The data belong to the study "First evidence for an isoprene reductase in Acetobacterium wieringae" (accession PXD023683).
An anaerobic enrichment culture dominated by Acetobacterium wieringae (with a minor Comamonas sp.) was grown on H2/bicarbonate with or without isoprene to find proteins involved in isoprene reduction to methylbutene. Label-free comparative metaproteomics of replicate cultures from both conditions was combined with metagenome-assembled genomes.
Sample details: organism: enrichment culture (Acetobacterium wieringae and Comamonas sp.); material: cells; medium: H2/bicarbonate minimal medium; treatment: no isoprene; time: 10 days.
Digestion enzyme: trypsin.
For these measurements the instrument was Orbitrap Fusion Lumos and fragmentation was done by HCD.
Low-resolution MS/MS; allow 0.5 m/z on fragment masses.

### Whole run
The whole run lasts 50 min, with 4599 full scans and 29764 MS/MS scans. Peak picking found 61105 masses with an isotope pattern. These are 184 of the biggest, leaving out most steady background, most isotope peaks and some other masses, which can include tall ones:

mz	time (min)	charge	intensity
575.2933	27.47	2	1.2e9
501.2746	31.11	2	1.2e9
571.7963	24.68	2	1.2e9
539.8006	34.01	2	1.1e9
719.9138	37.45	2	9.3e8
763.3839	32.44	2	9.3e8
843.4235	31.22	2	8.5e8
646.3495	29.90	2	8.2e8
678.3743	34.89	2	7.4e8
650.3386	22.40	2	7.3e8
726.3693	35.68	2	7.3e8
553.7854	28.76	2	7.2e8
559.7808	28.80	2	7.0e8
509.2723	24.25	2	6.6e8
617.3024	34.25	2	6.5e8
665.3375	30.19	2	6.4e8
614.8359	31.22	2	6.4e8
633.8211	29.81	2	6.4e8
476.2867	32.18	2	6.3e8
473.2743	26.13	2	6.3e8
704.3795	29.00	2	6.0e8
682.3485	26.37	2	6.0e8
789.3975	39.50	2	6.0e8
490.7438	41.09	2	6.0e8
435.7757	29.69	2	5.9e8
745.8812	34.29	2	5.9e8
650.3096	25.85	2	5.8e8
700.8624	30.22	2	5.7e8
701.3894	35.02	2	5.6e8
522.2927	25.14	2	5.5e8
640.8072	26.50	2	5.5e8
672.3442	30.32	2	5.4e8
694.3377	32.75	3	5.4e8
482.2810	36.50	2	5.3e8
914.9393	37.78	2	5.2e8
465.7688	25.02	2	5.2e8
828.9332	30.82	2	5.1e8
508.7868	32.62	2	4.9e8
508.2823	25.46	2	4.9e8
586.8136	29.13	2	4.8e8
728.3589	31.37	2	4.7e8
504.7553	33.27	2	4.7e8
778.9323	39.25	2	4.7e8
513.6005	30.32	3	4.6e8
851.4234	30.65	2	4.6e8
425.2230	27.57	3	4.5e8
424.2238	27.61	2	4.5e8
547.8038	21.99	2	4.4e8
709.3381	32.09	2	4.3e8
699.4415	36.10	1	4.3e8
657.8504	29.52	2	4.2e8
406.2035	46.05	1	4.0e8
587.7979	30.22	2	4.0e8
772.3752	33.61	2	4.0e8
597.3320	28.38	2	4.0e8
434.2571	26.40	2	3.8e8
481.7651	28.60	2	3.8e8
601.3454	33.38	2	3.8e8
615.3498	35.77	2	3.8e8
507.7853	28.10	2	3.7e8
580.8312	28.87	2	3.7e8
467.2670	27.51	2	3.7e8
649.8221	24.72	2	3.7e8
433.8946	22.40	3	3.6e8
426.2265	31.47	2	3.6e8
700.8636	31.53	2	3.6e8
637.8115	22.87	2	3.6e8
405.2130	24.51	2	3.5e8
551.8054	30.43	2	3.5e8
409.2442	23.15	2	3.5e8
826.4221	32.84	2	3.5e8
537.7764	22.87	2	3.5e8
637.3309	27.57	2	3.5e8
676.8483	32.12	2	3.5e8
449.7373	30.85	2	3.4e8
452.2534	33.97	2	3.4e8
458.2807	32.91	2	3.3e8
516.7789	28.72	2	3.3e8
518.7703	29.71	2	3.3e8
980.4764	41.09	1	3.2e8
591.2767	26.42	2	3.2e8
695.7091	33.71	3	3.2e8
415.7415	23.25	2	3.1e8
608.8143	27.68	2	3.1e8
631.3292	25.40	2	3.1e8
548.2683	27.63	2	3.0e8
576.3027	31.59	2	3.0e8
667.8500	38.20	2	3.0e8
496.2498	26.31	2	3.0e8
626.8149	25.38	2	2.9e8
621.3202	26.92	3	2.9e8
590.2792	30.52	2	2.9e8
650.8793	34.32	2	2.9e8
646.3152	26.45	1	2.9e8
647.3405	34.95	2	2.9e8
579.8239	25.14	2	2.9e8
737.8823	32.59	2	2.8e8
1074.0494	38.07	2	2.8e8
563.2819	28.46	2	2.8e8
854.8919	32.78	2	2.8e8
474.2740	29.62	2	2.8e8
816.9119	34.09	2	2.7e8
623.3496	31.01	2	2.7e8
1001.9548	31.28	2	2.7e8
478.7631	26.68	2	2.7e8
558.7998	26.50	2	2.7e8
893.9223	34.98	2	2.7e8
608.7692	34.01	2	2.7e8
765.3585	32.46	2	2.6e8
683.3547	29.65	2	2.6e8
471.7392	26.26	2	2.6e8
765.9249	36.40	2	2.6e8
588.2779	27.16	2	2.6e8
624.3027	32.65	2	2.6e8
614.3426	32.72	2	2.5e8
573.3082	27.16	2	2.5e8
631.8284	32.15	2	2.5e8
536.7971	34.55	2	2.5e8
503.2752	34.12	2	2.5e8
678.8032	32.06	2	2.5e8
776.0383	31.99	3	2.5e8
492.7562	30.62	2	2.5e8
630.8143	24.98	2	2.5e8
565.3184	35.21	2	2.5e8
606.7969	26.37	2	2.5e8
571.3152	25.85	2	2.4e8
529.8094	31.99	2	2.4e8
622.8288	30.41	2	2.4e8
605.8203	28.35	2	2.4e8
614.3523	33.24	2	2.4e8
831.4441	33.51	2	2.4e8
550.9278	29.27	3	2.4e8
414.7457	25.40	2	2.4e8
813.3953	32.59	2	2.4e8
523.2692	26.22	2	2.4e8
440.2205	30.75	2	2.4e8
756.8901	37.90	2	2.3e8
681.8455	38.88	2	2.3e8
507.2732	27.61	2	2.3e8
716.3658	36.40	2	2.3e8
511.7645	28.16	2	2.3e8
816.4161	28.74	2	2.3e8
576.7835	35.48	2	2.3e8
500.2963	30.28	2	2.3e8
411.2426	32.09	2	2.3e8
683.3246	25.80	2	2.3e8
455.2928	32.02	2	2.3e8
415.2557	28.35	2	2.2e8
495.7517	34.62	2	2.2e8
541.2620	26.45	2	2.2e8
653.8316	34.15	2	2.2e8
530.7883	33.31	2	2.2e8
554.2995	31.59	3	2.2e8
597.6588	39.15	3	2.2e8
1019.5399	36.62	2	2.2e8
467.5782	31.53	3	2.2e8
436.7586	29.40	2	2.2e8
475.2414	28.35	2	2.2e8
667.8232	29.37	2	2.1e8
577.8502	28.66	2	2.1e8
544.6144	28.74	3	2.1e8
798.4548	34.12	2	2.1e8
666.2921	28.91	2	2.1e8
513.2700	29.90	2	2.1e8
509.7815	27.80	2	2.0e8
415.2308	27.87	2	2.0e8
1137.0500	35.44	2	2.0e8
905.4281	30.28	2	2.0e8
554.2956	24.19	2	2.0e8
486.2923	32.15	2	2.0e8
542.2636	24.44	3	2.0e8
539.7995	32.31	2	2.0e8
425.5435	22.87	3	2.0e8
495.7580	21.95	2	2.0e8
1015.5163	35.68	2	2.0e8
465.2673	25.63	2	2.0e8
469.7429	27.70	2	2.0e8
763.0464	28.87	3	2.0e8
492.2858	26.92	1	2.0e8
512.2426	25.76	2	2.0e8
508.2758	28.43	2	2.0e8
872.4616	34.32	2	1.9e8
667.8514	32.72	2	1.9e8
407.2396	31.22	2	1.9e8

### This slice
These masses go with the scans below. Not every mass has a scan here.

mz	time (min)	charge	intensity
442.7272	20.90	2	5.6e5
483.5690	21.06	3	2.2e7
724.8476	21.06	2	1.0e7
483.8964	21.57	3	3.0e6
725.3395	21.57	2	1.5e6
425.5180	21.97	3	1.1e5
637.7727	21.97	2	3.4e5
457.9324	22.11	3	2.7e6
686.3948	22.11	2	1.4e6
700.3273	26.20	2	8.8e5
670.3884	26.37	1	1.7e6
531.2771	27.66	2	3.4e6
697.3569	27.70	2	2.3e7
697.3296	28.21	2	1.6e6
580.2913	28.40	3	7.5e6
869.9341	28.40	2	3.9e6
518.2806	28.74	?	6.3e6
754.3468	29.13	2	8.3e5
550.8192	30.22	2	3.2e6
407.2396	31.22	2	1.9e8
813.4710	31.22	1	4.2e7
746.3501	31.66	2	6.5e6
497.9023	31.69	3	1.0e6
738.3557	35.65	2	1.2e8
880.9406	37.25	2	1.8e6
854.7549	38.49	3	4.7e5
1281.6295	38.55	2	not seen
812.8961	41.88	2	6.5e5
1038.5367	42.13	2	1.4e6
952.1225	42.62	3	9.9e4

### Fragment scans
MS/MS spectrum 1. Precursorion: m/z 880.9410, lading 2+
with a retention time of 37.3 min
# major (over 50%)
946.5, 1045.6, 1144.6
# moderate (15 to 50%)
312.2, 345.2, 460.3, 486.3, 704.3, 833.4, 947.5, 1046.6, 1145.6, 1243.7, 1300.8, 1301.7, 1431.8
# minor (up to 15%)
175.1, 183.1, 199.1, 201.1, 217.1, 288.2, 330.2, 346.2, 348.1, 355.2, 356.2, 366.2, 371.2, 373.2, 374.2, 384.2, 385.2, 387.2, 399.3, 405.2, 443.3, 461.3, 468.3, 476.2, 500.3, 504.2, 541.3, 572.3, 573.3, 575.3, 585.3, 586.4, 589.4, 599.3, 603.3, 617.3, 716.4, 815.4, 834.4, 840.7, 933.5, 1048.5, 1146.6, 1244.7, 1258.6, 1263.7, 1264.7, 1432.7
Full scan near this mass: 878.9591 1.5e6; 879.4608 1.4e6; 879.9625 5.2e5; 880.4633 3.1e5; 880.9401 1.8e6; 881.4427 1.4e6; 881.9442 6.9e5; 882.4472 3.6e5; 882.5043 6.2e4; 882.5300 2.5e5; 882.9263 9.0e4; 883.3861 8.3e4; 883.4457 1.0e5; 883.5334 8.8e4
Rank 1: LSEMGVVVLEEDDGIR
Reliability: 99%
Peaks accounted for: y1 at 175.1; y2 at 288.2; y3 at 345.2; y4 at 460.3; y5 at 575.3; y6 at 704.3; y7 at 833.4; y8 at 946.5; y9 at 1045.6; y10 at 1144.6; y11 at 1243.7; y12 at 1300.8; y13 at 1431.8; b2 at 201.1; b3 at 330.2; b4 at 461.3; b6 at 617.3; b7 at 716.4; b12 at 1301.7; b2-H2O at 183.1; b3-H2O at 312.2; b5-H2O at 500.3; b6-H2O at 599.3; a6 at 589.4; y7 isotope at 834.4; y8 isotope at 947.5; y9 isotope at 1046.6; y10 isotope at 1145.6; y11 isotope at 1244.7; y13 isotope at 1432.7

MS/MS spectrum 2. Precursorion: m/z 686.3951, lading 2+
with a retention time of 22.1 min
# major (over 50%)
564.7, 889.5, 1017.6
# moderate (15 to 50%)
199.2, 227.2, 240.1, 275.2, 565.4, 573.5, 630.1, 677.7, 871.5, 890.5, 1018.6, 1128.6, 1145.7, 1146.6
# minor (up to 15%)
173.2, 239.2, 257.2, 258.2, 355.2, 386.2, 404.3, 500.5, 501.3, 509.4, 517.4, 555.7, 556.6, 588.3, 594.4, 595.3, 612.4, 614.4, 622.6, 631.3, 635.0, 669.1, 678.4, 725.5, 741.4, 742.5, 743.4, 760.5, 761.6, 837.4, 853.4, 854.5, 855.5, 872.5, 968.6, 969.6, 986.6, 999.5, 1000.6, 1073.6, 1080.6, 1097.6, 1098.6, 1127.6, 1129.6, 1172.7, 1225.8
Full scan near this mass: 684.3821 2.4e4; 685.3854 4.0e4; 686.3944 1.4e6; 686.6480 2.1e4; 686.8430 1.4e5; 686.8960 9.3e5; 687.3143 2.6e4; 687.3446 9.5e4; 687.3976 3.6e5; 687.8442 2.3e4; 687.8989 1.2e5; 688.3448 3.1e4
Rank 1: LIQKEENLEKK
Reliability: 99%
Peaks accounted for: y2 at 275.2; y3 at 404.3; y4 at 517.4; y6 at 760.5; y7 at 889.5; y8 at 1017.6; y8++ at 509.4; y9 at 1145.7; y9++ at 573.5; y10++ at 630.1; b2 at 227.2; b3 at 355.2; b5 at 612.4; b6 at 741.4; b7 at 855.5; b8 at 968.6; b9 at 1097.6; b10 at 1225.8; y2-H2O at 257.2; y3-H2O at 386.2; y5-NH3 at 614.4; y6-H2O at 742.5; y6-NH3 at 743.4; y7-H2O at 871.5; y9-H2O at 1127.6; y9-NH3 at 1128.6; b5-H2O at 594.4; b7-H2O at 837.4; b9-NH3 at 1080.6; a2 at 199.2; parent-H2O++ at 677.7; y6 isotope at 761.6; y7 isotope at 890.5; y8 isotope at 1018.6; b9 isotope at 1098.6; y9-NH3 isotope at 1129.6; y9 isotope at 1146.6

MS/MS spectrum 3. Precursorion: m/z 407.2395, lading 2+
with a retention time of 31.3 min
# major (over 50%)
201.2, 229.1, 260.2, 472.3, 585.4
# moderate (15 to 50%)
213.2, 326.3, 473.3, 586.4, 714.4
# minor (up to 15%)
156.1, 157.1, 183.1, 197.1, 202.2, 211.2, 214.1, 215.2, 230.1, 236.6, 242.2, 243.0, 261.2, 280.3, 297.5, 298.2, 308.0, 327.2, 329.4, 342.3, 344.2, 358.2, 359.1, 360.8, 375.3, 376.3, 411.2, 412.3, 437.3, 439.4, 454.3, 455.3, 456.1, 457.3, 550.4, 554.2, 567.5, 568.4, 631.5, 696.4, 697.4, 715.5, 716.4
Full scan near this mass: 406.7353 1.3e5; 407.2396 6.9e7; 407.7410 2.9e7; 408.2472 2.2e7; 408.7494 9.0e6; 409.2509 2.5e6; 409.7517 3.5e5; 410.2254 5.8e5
Rank 1: VEIPDIK
Reliability: 99%
Peaks accounted for: y2 at 260.2; y3 at 375.3; y4 at 472.3; y5 at 585.4; y6 at 714.4; b2 at 229.1; b3 at 342.3; b4 at 439.4; y2-H2O at 242.2; y4-H2O at 454.3; y6-H2O at 696.4; b2-H2O at 211.2; a2 at 201.2; y3 isotope at 376.3; y4 isotope at 473.3; y5 isotope at 586.4; y6 isotope at 715.5

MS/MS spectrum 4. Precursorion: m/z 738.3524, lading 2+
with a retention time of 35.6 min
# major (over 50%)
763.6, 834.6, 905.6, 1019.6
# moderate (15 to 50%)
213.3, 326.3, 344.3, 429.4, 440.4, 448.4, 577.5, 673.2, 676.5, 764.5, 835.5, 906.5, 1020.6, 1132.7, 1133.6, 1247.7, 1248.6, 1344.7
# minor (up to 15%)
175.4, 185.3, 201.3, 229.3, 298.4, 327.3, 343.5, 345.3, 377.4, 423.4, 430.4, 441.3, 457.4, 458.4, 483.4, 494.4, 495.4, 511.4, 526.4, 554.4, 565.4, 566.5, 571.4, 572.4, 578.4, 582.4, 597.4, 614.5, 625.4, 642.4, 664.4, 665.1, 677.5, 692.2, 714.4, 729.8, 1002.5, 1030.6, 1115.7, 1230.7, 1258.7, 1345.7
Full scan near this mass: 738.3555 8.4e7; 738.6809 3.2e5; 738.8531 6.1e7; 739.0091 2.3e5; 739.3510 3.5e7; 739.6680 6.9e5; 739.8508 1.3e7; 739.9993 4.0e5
Rank 1: MPDLNAASVEAAMR
Reliability: 99%
Peaks accounted for: y1 at 175.4; y3 at 377.4; y4 at 448.4; y5 at 577.5; y6 at 676.5; y7 at 763.6; y8 at 834.6; y9 at 905.6; y10 at 1019.6; y11 at 1132.7; y12 at 1247.7; y13 at 1344.7; y13++ at 673.2; b2 at 229.3; b3 at 344.3; b4 at 457.4; b5 at 571.4; b6 at 642.4; y10-NH3 at 1002.5; y11-NH3 at 1115.7; y12-NH3 at 1230.7; b3-H2O at 326.3; b5-NH3 at 554.4; b6-NH3 at 625.4; a2 at 201.3; a4 at 429.4; a6 at 614.5; parent-H2O++ at 729.8; b4 isotope at 458.4; b5 isotope at 572.4; y5 isotope at 578.4; y6 isotope at 677.5; y7 isotope at 764.5; y8 isotope at 835.5; y9 isotope at 906.5; y10 isotope at 1020.6; y11 isotope at 1133.6; y12 isotope at 1248.6; y13 isotope at 1345.7

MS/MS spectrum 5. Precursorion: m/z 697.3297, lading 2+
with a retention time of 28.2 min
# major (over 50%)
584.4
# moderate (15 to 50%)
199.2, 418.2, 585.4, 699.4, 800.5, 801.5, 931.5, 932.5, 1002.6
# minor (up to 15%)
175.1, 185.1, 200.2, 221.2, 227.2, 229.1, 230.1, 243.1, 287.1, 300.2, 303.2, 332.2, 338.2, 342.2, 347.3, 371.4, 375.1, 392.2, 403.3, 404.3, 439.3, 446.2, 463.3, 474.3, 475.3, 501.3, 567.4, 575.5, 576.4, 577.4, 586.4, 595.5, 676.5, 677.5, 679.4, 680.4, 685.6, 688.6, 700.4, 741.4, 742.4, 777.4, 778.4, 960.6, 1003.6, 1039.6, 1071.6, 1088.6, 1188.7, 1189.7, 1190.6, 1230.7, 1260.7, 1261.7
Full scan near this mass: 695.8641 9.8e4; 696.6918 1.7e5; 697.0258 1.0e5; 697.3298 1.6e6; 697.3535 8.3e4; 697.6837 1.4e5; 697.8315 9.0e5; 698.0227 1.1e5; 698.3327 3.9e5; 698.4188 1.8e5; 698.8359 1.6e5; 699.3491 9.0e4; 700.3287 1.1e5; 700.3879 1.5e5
Rank 1: YGGNAMTDPALQR
Reliability: 99%
Peaks accounted for: y1 at 175.1; y2 at 303.2; y5 at 584.4; y6 at 699.4; y7 at 800.5; y8 at 931.5; y9 at 1002.6; y12 at 1230.7; b2 at 221.2; b4 at 392.2; b5 at 463.3; y5-NH3 at 567.4; b4-NH3 at 375.1; b5-NH3 at 446.2; b7-H2O at 677.5; b10-H2O at 960.6; parent-H2O++ at 688.6; y5 isotope at 585.4; y6 isotope at 700.4; y7 isotope at 801.5; y8 isotope at 932.5; y9 isotope at 1003.6

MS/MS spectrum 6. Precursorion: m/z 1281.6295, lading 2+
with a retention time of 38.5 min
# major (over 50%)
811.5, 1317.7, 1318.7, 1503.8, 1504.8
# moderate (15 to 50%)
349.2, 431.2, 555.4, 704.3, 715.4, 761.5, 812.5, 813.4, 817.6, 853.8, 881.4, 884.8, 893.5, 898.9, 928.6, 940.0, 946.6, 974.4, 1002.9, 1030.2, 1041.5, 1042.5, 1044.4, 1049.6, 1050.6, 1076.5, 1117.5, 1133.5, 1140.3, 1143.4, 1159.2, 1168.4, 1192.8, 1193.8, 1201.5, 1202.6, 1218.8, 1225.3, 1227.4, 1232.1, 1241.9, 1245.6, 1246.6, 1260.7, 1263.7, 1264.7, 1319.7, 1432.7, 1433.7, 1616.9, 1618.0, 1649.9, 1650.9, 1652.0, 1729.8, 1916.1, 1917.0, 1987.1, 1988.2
Rank 1: GQYVQAGEIIADGPSTEMGELALGR
Reliability: 99%
Peaks accounted for: y7 at 715.4; y10 at 1076.5; y12 at 1260.7; y13 at 1317.7; y14 at 1432.7; y15 at 1503.8; y16 at 1616.9; y17 at 1729.8; y19 at 1916.1; y20 at 1987.1; b3 at 349.2; b7 at 704.3; b9 at 946.6; b12 at 1245.6; b4-NH3 at 431.2; b9-H2O at 928.6; b10-H2O at 1041.5; b10-NH3 at 1042.5; b12 isotope at 1246.6; y13 isotope at 1318.7; y14 isotope at 1433.7; y15 isotope at 1504.8; y16 isotope at 1618.0; y19 isotope at 1917.0; y20 isotope at 1988.2

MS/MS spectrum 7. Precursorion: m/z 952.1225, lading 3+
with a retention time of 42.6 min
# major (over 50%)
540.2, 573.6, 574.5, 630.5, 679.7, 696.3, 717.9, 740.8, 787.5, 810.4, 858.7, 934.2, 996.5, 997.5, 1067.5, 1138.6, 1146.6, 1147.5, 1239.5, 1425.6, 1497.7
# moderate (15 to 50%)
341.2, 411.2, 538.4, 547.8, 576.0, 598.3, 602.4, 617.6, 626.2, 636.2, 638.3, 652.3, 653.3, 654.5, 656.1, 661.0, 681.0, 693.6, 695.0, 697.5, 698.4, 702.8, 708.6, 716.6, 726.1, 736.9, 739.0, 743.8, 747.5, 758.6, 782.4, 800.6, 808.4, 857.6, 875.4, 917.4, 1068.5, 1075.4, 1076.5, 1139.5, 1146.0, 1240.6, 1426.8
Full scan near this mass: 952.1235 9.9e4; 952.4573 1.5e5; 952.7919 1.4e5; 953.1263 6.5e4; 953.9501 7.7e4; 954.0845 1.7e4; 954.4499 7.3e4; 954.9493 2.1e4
Rank 1: ASLADGQTMAEALVAGETAAWNGVEYTK
Reliability: 90%
Peaks accounted for: y3 at 411.2; y4 at 540.2; y6 at 696.3; y7 at 810.4; y8 at 996.5; y9 at 1067.5; y10 at 1138.6; y11 at 1239.5; y13 at 1425.6; b9 at 875.4; b11 at 1075.4; b14++ at 679.7; b16++ at 743.8; b17++ at 808.4; y8 isotope at 997.5; y9 isotope at 1068.5; y10 isotope at 1139.5; y11 isotope at 1240.6; y13 isotope at 1426.8

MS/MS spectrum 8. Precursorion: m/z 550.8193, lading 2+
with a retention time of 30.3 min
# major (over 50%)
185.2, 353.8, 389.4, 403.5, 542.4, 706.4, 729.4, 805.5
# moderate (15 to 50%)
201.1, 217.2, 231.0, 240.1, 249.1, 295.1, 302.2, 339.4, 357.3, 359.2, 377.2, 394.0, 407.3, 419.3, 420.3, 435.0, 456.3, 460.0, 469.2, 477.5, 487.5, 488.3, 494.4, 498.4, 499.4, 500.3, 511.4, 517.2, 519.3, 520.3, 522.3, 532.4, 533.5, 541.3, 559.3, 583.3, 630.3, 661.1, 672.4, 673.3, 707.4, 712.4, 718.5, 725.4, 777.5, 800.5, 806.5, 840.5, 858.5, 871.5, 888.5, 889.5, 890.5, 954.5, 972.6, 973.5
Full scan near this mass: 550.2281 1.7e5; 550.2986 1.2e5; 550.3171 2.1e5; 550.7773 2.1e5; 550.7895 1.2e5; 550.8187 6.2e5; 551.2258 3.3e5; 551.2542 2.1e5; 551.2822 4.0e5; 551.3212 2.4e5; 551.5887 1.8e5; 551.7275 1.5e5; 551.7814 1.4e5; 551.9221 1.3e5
Rank 1: unidentified

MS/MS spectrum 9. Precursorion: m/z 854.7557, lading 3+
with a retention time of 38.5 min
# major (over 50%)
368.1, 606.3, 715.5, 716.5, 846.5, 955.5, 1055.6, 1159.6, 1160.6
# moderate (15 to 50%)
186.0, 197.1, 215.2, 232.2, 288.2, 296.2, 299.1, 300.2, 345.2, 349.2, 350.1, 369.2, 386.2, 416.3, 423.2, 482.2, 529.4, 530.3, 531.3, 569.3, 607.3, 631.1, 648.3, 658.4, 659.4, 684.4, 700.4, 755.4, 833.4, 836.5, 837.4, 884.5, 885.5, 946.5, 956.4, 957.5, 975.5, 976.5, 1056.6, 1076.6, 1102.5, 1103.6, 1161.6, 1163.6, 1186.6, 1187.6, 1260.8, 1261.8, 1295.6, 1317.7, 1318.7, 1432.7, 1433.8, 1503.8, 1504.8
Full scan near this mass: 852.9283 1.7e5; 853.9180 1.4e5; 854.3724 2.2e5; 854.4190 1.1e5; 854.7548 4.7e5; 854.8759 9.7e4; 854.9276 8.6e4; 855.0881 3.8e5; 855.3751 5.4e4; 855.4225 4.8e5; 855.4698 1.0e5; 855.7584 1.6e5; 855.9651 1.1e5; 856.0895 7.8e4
Same neutral mass as scan 6, at another charge and at about the same time. Recurring here: scan 6's b3, b9, y7, y10, y12, y13, y14 and y15.
Rank 1: GQYVQAGEIIADGPSTEMGELALGR
Reliability: 99%
Peaks accounted for: y2 at 232.2; y3 at 345.2; y4 at 416.3; y5 at 529.4; y6 at 658.4; y7 at 715.5; y8 at 846.5; y9 at 975.5; y10 at 1076.6; y11 at 1163.6; y12 at 1260.8; y12++ at 631.1; y13 at 1317.7; y14 at 1432.7; y15 at 1503.8; b2 at 186.0; b3 at 349.2; b8 at 833.4; b9 at 946.5; b14++ at 700.4; y2-NH3 at 215.2; y7 isotope at 716.5; y9 isotope at 976.5; y12 isotope at 1261.8; y14 isotope at 1433.8; y15 isotope at 1504.8

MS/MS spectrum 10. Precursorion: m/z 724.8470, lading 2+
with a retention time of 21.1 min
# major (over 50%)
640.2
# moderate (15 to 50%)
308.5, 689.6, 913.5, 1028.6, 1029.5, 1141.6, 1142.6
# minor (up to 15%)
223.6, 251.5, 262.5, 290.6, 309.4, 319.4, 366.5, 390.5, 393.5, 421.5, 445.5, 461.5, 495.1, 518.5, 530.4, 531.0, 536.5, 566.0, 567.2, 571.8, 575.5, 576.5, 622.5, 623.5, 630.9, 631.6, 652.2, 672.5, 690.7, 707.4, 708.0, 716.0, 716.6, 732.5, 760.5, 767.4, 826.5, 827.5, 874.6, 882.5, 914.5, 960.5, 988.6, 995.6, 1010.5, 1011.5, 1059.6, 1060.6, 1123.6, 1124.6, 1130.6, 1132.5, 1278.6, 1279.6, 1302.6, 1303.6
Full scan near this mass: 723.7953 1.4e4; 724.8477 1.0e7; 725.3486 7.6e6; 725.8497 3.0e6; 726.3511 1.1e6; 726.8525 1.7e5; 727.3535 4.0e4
Rank 1: AVHLDSHNGGAAGDK
Reliability: 99%
Peaks accounted for: y2 at 262.5; y3 at 319.4; y4 at 390.5; y5 at 461.5; y7 at 575.5; y8 at 689.6; y9 at 826.5; y10 at 913.5; y11 at 1028.6; y12 at 1141.6; y13++ at 640.2; b3 at 308.5; b4 at 421.5; b5 at 536.5; b6 at 623.5; b7 at 760.5; b8 at 874.6; b10 at 988.6; b11 at 1059.6; b12 at 1130.6; b14 at 1302.6; b14++ at 652.2; y8-NH3 at 672.5; b3-H2O at 290.6; a4 at 393.5; y7 isotope at 576.5; y8 isotope at 690.7; y9 isotope at 827.5; y10 isotope at 914.5; y11 isotope at 1029.5; b11 isotope at 1060.6; y12 isotope at 1142.6; b14 isotope at 1303.6

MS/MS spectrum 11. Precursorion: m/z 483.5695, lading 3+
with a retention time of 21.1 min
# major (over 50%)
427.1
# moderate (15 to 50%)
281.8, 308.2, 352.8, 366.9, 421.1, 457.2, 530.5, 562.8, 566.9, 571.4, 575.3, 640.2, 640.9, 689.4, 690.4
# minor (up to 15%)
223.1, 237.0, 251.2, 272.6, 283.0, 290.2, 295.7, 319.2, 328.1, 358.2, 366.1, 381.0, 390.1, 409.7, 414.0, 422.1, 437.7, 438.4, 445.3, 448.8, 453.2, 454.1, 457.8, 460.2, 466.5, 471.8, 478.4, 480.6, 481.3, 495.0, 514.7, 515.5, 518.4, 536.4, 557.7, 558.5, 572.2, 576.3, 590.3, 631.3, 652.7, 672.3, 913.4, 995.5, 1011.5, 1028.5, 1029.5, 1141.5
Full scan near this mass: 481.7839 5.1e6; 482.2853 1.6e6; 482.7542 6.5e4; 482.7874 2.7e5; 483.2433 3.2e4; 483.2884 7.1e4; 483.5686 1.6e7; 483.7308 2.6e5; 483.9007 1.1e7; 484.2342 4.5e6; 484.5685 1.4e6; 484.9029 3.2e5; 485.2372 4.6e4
Same neutral mass as scan 10, in a different charge state and at about the same time. The peaks in common include scan 10's b3, b5, y3, y4, y7, y11, y12 and y13++.
Rank 1: AVHLDSHNGGAAGDK
Reliability: 99%
Peaks accounted for: y3 at 319.2; y4 at 390.1; y7 at 575.3; y9++ at 414.0; y11 at 1028.5; y11++ at 514.7; y12 at 1141.5; y12++ at 571.4; y13++ at 640.2; y13+++ at 427.1; b3 at 308.2; b5 at 536.4; b7++ at 381.0; b8++ at 437.7; b9++ at 466.5; b10++ at 495.0; b11++ at 530.5; y8-NH3 at 672.3; b3-H2O at 290.2; b4 or y13-H2O+++ at 421.1; y10++ or b9-H2O++ at 457.2; y8 or y14++ at 689.4; y7 isotope at 576.3

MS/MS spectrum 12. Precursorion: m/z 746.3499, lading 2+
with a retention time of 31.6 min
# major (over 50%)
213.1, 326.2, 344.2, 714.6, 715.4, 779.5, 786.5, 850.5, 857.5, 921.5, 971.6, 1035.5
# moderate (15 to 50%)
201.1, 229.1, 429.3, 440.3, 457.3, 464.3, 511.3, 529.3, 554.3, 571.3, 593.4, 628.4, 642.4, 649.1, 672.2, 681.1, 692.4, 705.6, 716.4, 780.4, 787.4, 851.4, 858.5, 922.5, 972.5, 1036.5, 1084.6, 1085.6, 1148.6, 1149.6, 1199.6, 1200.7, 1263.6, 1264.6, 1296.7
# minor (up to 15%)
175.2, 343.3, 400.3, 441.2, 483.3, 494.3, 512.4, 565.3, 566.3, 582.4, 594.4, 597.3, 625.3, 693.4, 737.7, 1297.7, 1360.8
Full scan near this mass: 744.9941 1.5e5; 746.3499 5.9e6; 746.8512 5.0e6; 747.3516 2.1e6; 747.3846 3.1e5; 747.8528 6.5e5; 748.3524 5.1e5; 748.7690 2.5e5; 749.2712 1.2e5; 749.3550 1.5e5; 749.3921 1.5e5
Compared with scan 4, the neutral mass is about 16.00 Da heavier. Shared peaks include scan 4's b2, b3, b4, b5, b6 and y1. Shifted by that mass: scan 4's y4 to 464.3, y5 to 593.4, y6 to 692.4, y7 to 779.5, y8 to 850.5.
Rank 1: MPDLNAASVEAAM[Oxidation]R
Reliability: 99%
Peaks accounted for: y1 at 175.2; y4 at 464.3; y5 at 593.4; y6 at 692.4; y7 at 779.5; y8 at 850.5; y9 at 921.5; y10 at 1035.5; y11 at 1148.6; y12 at 1263.6; y13 at 1360.8; y13++ at 681.1; b2 at 229.1; b3 at 344.2; b4 at 457.3; b5 at 571.3; b6 at 642.4; b3-H2O at 326.2; b4-NH3 at 440.3; b5-NH3 at 554.3; b6-NH3 at 625.3; a2 at 201.1; a4 at 429.3; parent-H2O++ at 737.7; b4-NH3 isotope at 441.2; y5 isotope at 594.4; y6 isotope at 693.4; y7 isotope at 780.4; y8 isotope at 851.4; y9 isotope at 922.5; y10 isotope at 1036.5; y11 isotope at 1149.6; y12 isotope at 1264.6

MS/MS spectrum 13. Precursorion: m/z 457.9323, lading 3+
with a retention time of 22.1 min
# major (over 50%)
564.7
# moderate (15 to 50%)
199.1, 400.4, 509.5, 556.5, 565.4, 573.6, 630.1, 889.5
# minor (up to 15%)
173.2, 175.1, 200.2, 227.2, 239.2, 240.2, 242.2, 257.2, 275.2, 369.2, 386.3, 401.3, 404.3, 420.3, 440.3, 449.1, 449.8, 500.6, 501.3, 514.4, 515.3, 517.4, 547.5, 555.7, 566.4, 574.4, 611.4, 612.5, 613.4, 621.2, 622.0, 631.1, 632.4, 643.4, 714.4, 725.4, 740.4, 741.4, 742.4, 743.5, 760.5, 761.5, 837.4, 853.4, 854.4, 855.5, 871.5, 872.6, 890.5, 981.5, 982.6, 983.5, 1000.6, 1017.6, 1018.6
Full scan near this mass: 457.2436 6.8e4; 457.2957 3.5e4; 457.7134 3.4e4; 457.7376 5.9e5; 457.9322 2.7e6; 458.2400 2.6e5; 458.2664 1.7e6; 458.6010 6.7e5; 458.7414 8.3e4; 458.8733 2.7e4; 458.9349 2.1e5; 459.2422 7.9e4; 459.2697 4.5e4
The same neutral mass as scan 2, in a different charge state and at about the same time. The peaks in common include that scan's y3, y4, y6, y7, y8, y8++, y9++ and y10++.
Rank 1: LIQKEENLEKK
Reliability: 99%
Peaks accounted for: y2 at 275.2; y3 at 404.3; y4 at 517.4; y6 at 760.5; y7 at 889.5; y8 at 1017.6; y8++ at 509.5; y9++ at 573.6; y10++ at 630.1; b2 at 227.2; b5 at 612.5; y2-H2O at 257.2; y3-H2O at 386.3; y6-NH3 at 743.5; y7-H2O at 871.5; b7-H2O at 837.4; a2 at 199.1; y6 isotope at 761.5; y7 isotope at 890.5; y8 isotope at 1018.6

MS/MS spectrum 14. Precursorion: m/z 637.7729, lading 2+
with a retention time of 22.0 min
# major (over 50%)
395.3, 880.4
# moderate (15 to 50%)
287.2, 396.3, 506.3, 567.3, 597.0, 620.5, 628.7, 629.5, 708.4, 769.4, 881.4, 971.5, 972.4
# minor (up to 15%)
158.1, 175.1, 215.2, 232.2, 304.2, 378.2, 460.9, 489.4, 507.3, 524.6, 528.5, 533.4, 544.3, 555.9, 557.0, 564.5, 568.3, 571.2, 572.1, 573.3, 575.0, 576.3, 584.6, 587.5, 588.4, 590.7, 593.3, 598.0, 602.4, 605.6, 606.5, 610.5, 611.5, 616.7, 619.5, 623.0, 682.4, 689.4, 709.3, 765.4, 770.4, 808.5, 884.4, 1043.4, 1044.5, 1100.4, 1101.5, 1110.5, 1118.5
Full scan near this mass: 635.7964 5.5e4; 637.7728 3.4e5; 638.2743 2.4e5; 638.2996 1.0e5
Rank 1: FRSDSDGDYGR
Reliability: 99%
Peaks accounted for: y1 at 175.1; y2 at 232.2; y3 at 395.3; y5 at 567.3; y6 at 682.4; y7 at 769.4; y8 at 884.4; y9 at 971.5; b2 at 304.2; b4 at 506.3; b5 at 593.3; b6 at 708.4; b7 at 765.4; b8 at 880.4; b9 at 1043.4; b10 at 1100.4; y1-NH3 at 158.1; y2-NH3 at 215.2; y3-NH3 at 378.2; y10-NH3 at 1110.5; b2-NH3 at 287.2; b4-NH3 at 489.4; parent-H2O++ at 628.7; y3 isotope at 396.3; b4 isotope at 507.3; y5 isotope at 568.3; b6 isotope at 709.3; y7 isotope at 770.4; b8 isotope at 881.4; y9 isotope at 972.4; b9 isotope at 1044.5; b10 isotope at 1101.5

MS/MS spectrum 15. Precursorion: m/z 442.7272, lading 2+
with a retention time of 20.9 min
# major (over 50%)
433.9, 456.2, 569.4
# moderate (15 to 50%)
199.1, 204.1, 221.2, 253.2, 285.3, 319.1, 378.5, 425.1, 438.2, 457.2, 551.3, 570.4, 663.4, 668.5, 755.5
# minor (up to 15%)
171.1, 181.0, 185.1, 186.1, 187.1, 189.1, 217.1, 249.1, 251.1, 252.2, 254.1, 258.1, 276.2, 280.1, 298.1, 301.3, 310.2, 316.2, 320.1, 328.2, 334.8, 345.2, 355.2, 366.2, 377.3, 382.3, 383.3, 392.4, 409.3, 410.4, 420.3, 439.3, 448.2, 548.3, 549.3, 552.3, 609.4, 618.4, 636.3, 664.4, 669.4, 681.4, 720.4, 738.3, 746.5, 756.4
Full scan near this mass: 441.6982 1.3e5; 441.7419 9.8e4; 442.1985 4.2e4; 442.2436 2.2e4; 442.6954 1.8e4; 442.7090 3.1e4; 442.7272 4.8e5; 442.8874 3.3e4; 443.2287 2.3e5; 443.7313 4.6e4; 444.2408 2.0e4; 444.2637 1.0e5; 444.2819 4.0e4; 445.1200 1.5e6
Rank 1: ESVIHDGK
Reliability: 99%
Peaks accounted for: y2 at 204.1; y3 at 319.1; y4 at 456.2; y5 at 569.4; y5++ at 285.3; y6 at 668.5; y6++ at 334.8; y7 at 755.5; y7++ at 378.5; b2 at 217.1; b3 at 316.2; b6 at 681.4; b7 at 738.3; y2-NH3 at 187.1; y4-H2O at 438.2; b2-H2O at 199.1; b3-H2O at 298.1; b5-H2O at 548.3; b6-H2O at 663.4; b7-H2O at 720.4; a2 at 189.1; parent-H2O++ at 433.9; y4 isotope at 457.2; y5 isotope at 570.4; b6-H2O isotope at 664.4; y6 isotope at 669.4; y7 isotope at 756.4

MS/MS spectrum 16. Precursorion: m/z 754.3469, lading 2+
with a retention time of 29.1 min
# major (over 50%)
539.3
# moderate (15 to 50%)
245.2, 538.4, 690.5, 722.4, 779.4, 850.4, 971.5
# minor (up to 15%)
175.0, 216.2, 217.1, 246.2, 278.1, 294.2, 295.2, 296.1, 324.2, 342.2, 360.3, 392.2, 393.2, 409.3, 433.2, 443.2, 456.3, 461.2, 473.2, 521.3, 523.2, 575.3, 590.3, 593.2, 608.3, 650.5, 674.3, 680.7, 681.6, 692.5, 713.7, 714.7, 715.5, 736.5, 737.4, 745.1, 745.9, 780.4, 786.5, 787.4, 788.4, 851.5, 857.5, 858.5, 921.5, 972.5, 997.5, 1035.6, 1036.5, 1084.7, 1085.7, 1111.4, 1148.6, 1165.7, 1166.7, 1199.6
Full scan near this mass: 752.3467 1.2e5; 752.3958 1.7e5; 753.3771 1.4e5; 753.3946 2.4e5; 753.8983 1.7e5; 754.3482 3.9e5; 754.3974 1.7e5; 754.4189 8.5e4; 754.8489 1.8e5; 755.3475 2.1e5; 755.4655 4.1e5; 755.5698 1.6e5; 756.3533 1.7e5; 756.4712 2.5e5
Compared with scan 12, this peptide measures about 15.99 Da heavier. The peaks in common include scan 12's y1, y5, y6, y7, y8, y9, y10 and y11. Moved by the same mass: that scan's b2 to 245.2, b3 to 360.3, b4 to 473.2.
Rank 1: M[Oxidation]PDLNAASVEAAM[Oxidation]R
Reliability: 99%
Peaks accounted for: y1 at 175.0; y3 at 393.2; y5 at 593.2; y6 at 692.5; y7 at 779.4; y8 at 850.4; y9 at 921.5; y9++ at 461.2; y10 at 1035.6; y11 at 1148.6; b2 at 245.2; b3 at 360.3; b4 at 473.2; y6-H2O at 674.3; b3-H2O at 342.2; y7 isotope at 780.4; y8 isotope at 851.5; y10 isotope at 1036.5

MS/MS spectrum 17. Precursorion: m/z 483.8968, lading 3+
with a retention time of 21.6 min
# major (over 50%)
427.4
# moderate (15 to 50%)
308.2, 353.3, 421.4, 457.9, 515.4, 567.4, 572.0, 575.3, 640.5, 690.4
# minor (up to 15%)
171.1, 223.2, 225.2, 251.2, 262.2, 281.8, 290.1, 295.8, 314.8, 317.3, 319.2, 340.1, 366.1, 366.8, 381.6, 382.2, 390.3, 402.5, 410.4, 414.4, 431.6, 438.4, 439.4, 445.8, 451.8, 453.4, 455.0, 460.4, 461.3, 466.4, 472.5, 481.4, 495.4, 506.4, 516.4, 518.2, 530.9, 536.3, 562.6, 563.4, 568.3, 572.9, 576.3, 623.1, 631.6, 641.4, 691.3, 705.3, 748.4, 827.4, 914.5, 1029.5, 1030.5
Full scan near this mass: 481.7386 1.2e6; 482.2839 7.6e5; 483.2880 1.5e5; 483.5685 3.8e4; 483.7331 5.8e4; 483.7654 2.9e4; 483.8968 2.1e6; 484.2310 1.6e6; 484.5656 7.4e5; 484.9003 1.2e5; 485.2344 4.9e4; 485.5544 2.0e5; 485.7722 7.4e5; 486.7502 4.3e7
Against scan 11, the neutral mass is about 0.98 Da heavier. Recurring here: that scan's b10++, b11++, y3, y4, y7, y9++, y13++ and y13+++.
Rank 1: AVHLDSHN[Deamidated]GGAAGDK
Reliability: 98%
Peaks accounted for: y2 at 262.2; y3 at 319.2; y4 at 390.3; y6 at 518.2; y7 at 575.3; y8 at 690.4; y9 at 827.4; y9++ at 414.4; y11 at 1029.5; y11++ at 515.4; y12++ at 572.0; y13++ at 640.5; y13+++ at 427.4; y14+++ at 460.4; b2 at 171.1; b3 at 308.2; b4 at 421.4; b5 at 536.3; b8++ at 438.4; b10++ at 495.4; b11++ at 530.9; y10++ or b9-H2O++ at 457.9; y8 isotope at 691.3; y11 isotope at 1030.5

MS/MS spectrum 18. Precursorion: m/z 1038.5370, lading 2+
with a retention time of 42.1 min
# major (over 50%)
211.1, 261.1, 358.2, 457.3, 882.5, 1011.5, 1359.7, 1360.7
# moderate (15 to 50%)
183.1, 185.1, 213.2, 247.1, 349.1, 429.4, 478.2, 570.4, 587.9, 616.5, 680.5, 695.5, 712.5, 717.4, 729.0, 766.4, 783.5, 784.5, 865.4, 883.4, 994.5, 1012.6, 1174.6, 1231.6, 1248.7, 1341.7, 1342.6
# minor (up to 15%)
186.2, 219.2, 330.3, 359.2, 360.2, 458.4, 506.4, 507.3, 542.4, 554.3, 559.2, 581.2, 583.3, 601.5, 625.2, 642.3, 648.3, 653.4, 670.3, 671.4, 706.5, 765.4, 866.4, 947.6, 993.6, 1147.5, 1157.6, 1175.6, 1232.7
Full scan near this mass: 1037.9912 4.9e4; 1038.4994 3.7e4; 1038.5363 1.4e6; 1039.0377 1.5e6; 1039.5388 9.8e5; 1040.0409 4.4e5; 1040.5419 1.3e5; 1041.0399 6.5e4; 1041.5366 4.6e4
Rank 1: VLAENGQAVEYGQPLFVIE
Reliability: 90%
Peaks accounted for: y2 at 261.1; y3 at 360.2; y4 at 507.3; y6 at 717.4; b2 at 213.2; b7 at 712.5; b8 at 783.5; b9 at 882.5; b10 at 1011.5; b11 at 1174.6; b12 at 1231.6; b13 at 1359.7; b7-NH3 at 695.5; b8-H2O at 765.4; b8-NH3 at 766.4; b9-NH3 at 865.4; b10-H2O at 993.6; b10-NH3 at 994.5; b11-NH3 at 1157.6; b13-H2O at 1341.7; b13-NH3 at 1342.6; a2 at 185.1; b8 isotope at 784.5; b9-NH3 isotope at 866.4; b9 isotope at 883.4; b10 isotope at 1012.6; b11 isotope at 1175.6; b12 isotope at 1232.7; b13 isotope at 1360.7

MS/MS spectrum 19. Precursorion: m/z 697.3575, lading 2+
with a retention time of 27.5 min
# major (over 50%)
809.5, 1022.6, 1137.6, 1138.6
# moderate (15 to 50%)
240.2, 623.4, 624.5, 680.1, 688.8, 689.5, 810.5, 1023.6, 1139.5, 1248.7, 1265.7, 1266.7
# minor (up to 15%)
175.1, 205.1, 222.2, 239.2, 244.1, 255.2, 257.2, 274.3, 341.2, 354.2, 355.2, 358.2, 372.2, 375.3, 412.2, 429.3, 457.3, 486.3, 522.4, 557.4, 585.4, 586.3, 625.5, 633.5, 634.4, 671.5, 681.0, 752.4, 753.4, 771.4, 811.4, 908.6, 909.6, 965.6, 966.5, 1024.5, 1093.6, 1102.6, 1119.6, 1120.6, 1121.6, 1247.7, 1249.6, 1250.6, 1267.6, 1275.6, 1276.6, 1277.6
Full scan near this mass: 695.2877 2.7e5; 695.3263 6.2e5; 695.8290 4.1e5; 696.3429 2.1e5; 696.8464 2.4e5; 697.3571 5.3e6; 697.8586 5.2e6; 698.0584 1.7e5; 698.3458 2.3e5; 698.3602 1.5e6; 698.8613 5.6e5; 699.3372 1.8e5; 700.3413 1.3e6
Rank 1: unassigned

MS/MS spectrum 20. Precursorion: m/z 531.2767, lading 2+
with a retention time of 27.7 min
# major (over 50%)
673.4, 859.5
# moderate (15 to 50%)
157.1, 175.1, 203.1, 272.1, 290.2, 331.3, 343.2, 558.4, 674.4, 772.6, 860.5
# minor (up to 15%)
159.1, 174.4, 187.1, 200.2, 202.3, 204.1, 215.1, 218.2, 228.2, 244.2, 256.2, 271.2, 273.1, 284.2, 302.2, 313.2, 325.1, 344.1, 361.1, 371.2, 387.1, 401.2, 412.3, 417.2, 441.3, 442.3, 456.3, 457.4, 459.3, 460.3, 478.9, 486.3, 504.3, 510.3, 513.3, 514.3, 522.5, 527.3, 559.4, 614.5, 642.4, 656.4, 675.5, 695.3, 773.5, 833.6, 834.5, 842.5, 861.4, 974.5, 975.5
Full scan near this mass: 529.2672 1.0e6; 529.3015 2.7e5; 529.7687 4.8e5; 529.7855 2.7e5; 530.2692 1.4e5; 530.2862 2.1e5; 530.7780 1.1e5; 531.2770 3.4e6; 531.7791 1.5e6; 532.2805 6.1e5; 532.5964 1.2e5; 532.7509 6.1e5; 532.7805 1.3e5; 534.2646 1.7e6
Rank 1: SDSVDVQLAK
Reliability: 99%
Peaks accounted for: y2 at 218.2; y3 at 331.3; y4 at 459.3; y5 at 558.4; y6 at 673.4; y7 at 772.6; y8 at 859.5; y9 at 974.5; b2 at 203.1; b3 at 290.2; b5 at 504.3; y2-H2O at 200.2; y3-H2O at 313.2; y4-H2O at 441.3; y4-NH3 at 442.3; y6-NH3 at 656.4; y8-NH3 at 842.5; b3-H2O at 272.1; b4-H2O at 371.2; b5-H2O at 486.3; a2 at 175.1; a4 at 361.1; y4 isotope at 460.3; y5 isotope at 559.4; y6 isotope at 674.4; y7 isotope at 773.5; y8 isotope at 860.5; y9 isotope at 975.5

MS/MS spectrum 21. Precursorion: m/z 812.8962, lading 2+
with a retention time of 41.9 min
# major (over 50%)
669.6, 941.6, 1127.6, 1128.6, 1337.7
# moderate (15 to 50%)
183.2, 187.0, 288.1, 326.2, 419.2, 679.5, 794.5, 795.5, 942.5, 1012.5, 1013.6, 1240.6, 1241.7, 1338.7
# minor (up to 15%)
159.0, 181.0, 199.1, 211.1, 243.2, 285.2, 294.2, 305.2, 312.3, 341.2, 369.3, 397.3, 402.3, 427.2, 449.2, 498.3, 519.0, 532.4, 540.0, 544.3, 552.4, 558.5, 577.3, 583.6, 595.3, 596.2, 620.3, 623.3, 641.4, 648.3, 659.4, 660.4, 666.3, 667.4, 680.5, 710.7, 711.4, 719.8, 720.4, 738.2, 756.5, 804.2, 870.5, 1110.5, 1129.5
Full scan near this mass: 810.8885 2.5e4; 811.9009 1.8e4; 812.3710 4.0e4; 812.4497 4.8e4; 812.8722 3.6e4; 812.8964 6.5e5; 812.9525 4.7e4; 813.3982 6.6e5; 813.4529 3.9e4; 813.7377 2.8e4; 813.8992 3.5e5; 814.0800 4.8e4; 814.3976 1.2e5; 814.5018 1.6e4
Rank 1: GETPLDAFDFLNSAK
Reliability: 99%
Peaks accounted for: y3 at 305.2; y4 at 419.2; y5 at 532.4; y6 at 679.5; y7 at 794.5; y8 at 941.6; y9 at 1012.5; y10 at 1127.6; y11 at 1240.6; y12 at 1337.7; y12++ at 669.6; y13++ at 719.8; b2 at 187.0; b3 at 288.1; b5 at 498.3; y4-NH3 at 402.3; y10-NH3 at 1110.5; b6-H2O at 595.3; b7-H2O at 666.3; a2 at 159.0; parent-H2O++ at 804.2; y6 isotope at 680.5; y7 isotope at 795.5; y8 isotope at 942.5; y9 isotope at 1013.6; y10 isotope at 1128.6; y11 isotope at 1241.7; y12 isotope at 1338.7

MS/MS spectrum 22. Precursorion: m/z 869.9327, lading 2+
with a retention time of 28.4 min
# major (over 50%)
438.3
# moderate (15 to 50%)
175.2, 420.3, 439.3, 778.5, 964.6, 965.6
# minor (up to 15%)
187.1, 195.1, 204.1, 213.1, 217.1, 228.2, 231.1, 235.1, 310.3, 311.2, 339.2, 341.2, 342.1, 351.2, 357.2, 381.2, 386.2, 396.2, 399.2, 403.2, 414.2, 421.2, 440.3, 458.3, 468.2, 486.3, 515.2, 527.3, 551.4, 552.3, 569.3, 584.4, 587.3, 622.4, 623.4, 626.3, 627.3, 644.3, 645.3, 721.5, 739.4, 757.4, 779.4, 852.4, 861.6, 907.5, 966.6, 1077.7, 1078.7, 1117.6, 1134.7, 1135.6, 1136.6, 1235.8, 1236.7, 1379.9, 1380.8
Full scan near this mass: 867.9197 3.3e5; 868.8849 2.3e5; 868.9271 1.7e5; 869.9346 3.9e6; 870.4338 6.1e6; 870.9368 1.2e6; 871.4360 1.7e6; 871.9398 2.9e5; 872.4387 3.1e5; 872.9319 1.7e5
Rank 1: ETEGSTGIGEGVAIPHGK
Reliability: 99%
Peaks accounted for: y2 at 204.1; y3 at 341.2; y4 at 438.3; y5 at 551.4; y6 at 622.4; y7 at 721.5; y8 at 778.5; y9 at 907.5; y10 at 964.6; y11 at 1077.7; y12 at 1134.7; y13 at 1235.8; y15 at 1379.9; b2 at 231.1; b12 at 1117.6; y2-NH3 at 187.1; y4-H2O at 420.3; b2-H2O at 213.1; b4-H2O at 399.2; b5-H2O at 486.3; b6-H2O at 587.3; b7-H2O at 644.3; b8-H2O at 757.4; y4 isotope at 439.3; y5 isotope at 552.3; y6 isotope at 623.4; y8 isotope at 779.4; y10 isotope at 965.6; y11 isotope at 1078.7; y12 isotope at 1135.6; y13 isotope at 1236.7

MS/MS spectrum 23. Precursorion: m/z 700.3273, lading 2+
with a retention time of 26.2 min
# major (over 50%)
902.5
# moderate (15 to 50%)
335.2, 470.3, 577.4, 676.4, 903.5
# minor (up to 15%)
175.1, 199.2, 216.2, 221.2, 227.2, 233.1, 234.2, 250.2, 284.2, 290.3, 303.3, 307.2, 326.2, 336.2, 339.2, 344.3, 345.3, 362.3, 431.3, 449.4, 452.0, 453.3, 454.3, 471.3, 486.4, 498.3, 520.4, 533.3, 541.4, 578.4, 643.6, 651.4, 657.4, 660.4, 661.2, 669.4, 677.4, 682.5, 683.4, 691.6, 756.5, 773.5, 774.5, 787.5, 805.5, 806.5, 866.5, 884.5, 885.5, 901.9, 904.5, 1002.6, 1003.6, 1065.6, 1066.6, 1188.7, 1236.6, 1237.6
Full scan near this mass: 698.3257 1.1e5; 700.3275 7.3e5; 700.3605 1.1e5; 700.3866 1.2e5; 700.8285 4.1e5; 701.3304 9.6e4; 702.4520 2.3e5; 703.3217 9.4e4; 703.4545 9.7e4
Rank 1: YGNYPEVGASQSK
Reliability: 99%
Peaks accounted for: y2 at 234.2; y3 at 362.3; y4 at 449.4; y5 at 520.4; y6 at 577.4; y7 at 676.4; y8 at 805.5; y9 at 902.5; y9++ at 452.0; y10 at 1065.6; y10++ at 533.3; b2 at 221.2; b3 at 335.2; b4 at 498.3; y2-H2O at 216.2; y3-H2O at 344.3; y3-NH3 at 345.3; y4-H2O at 431.3; y8-H2O at 787.5; y9-H2O at 884.5; a3 at 307.2; a4 at 470.3; y7 isotope at 677.4; y9 isotope at 903.5; y10 isotope at 1066.6

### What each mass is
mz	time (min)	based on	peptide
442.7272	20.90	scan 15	ESVIHDGK
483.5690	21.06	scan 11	AVHLDSHNGGAAGDK
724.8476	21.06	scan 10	AVHLDSHNGGAAGDK
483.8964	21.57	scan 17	AVHLDSHN[Deamidated]GGAAGDK
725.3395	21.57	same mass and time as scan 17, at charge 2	AVHLDSHN[Deamidated]GGAAGDK
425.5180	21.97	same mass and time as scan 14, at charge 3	FRSDSDGDYGR
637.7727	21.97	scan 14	FRSDSDGDYGR
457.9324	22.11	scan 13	LIQKEENLEKK
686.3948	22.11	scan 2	LIQKEENLEKK
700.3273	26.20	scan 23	YGNYPEVGASQSK
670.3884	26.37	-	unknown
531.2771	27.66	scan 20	SDSVDVQLAK
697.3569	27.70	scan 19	unknown
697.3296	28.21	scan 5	YGGNAMTDPALQR
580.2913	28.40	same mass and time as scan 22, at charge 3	ETEGSTGIGEGVAIPHGK
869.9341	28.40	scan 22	ETEGSTGIGEGVAIPHGK
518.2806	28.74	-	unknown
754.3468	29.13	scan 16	M[Oxidation]PDLNAASVEAAM[Oxidation]R
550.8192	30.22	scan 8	unknown
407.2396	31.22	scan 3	VEIPDIK
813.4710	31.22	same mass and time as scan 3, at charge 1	VEIPDIK
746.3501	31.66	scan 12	MPDLNAASVEAAM[Oxidation]R
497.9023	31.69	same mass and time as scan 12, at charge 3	MPDLNAASVEAAM[Oxidation]R
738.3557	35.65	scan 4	MPDLNAASVEAAMR
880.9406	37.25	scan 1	LSEMGVVVLEEDDGIR
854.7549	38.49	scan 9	GQYVQAGEIIADGPSTEMGELALGR
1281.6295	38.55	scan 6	GQYVQAGEIIADGPSTEMGELALGR
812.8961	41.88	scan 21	GETPLDAFDFLNSAK
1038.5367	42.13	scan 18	VLAENGQAVEYGQPLFVIE
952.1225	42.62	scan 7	ASLADGQTMAEALVAGETAAWNGVEYTK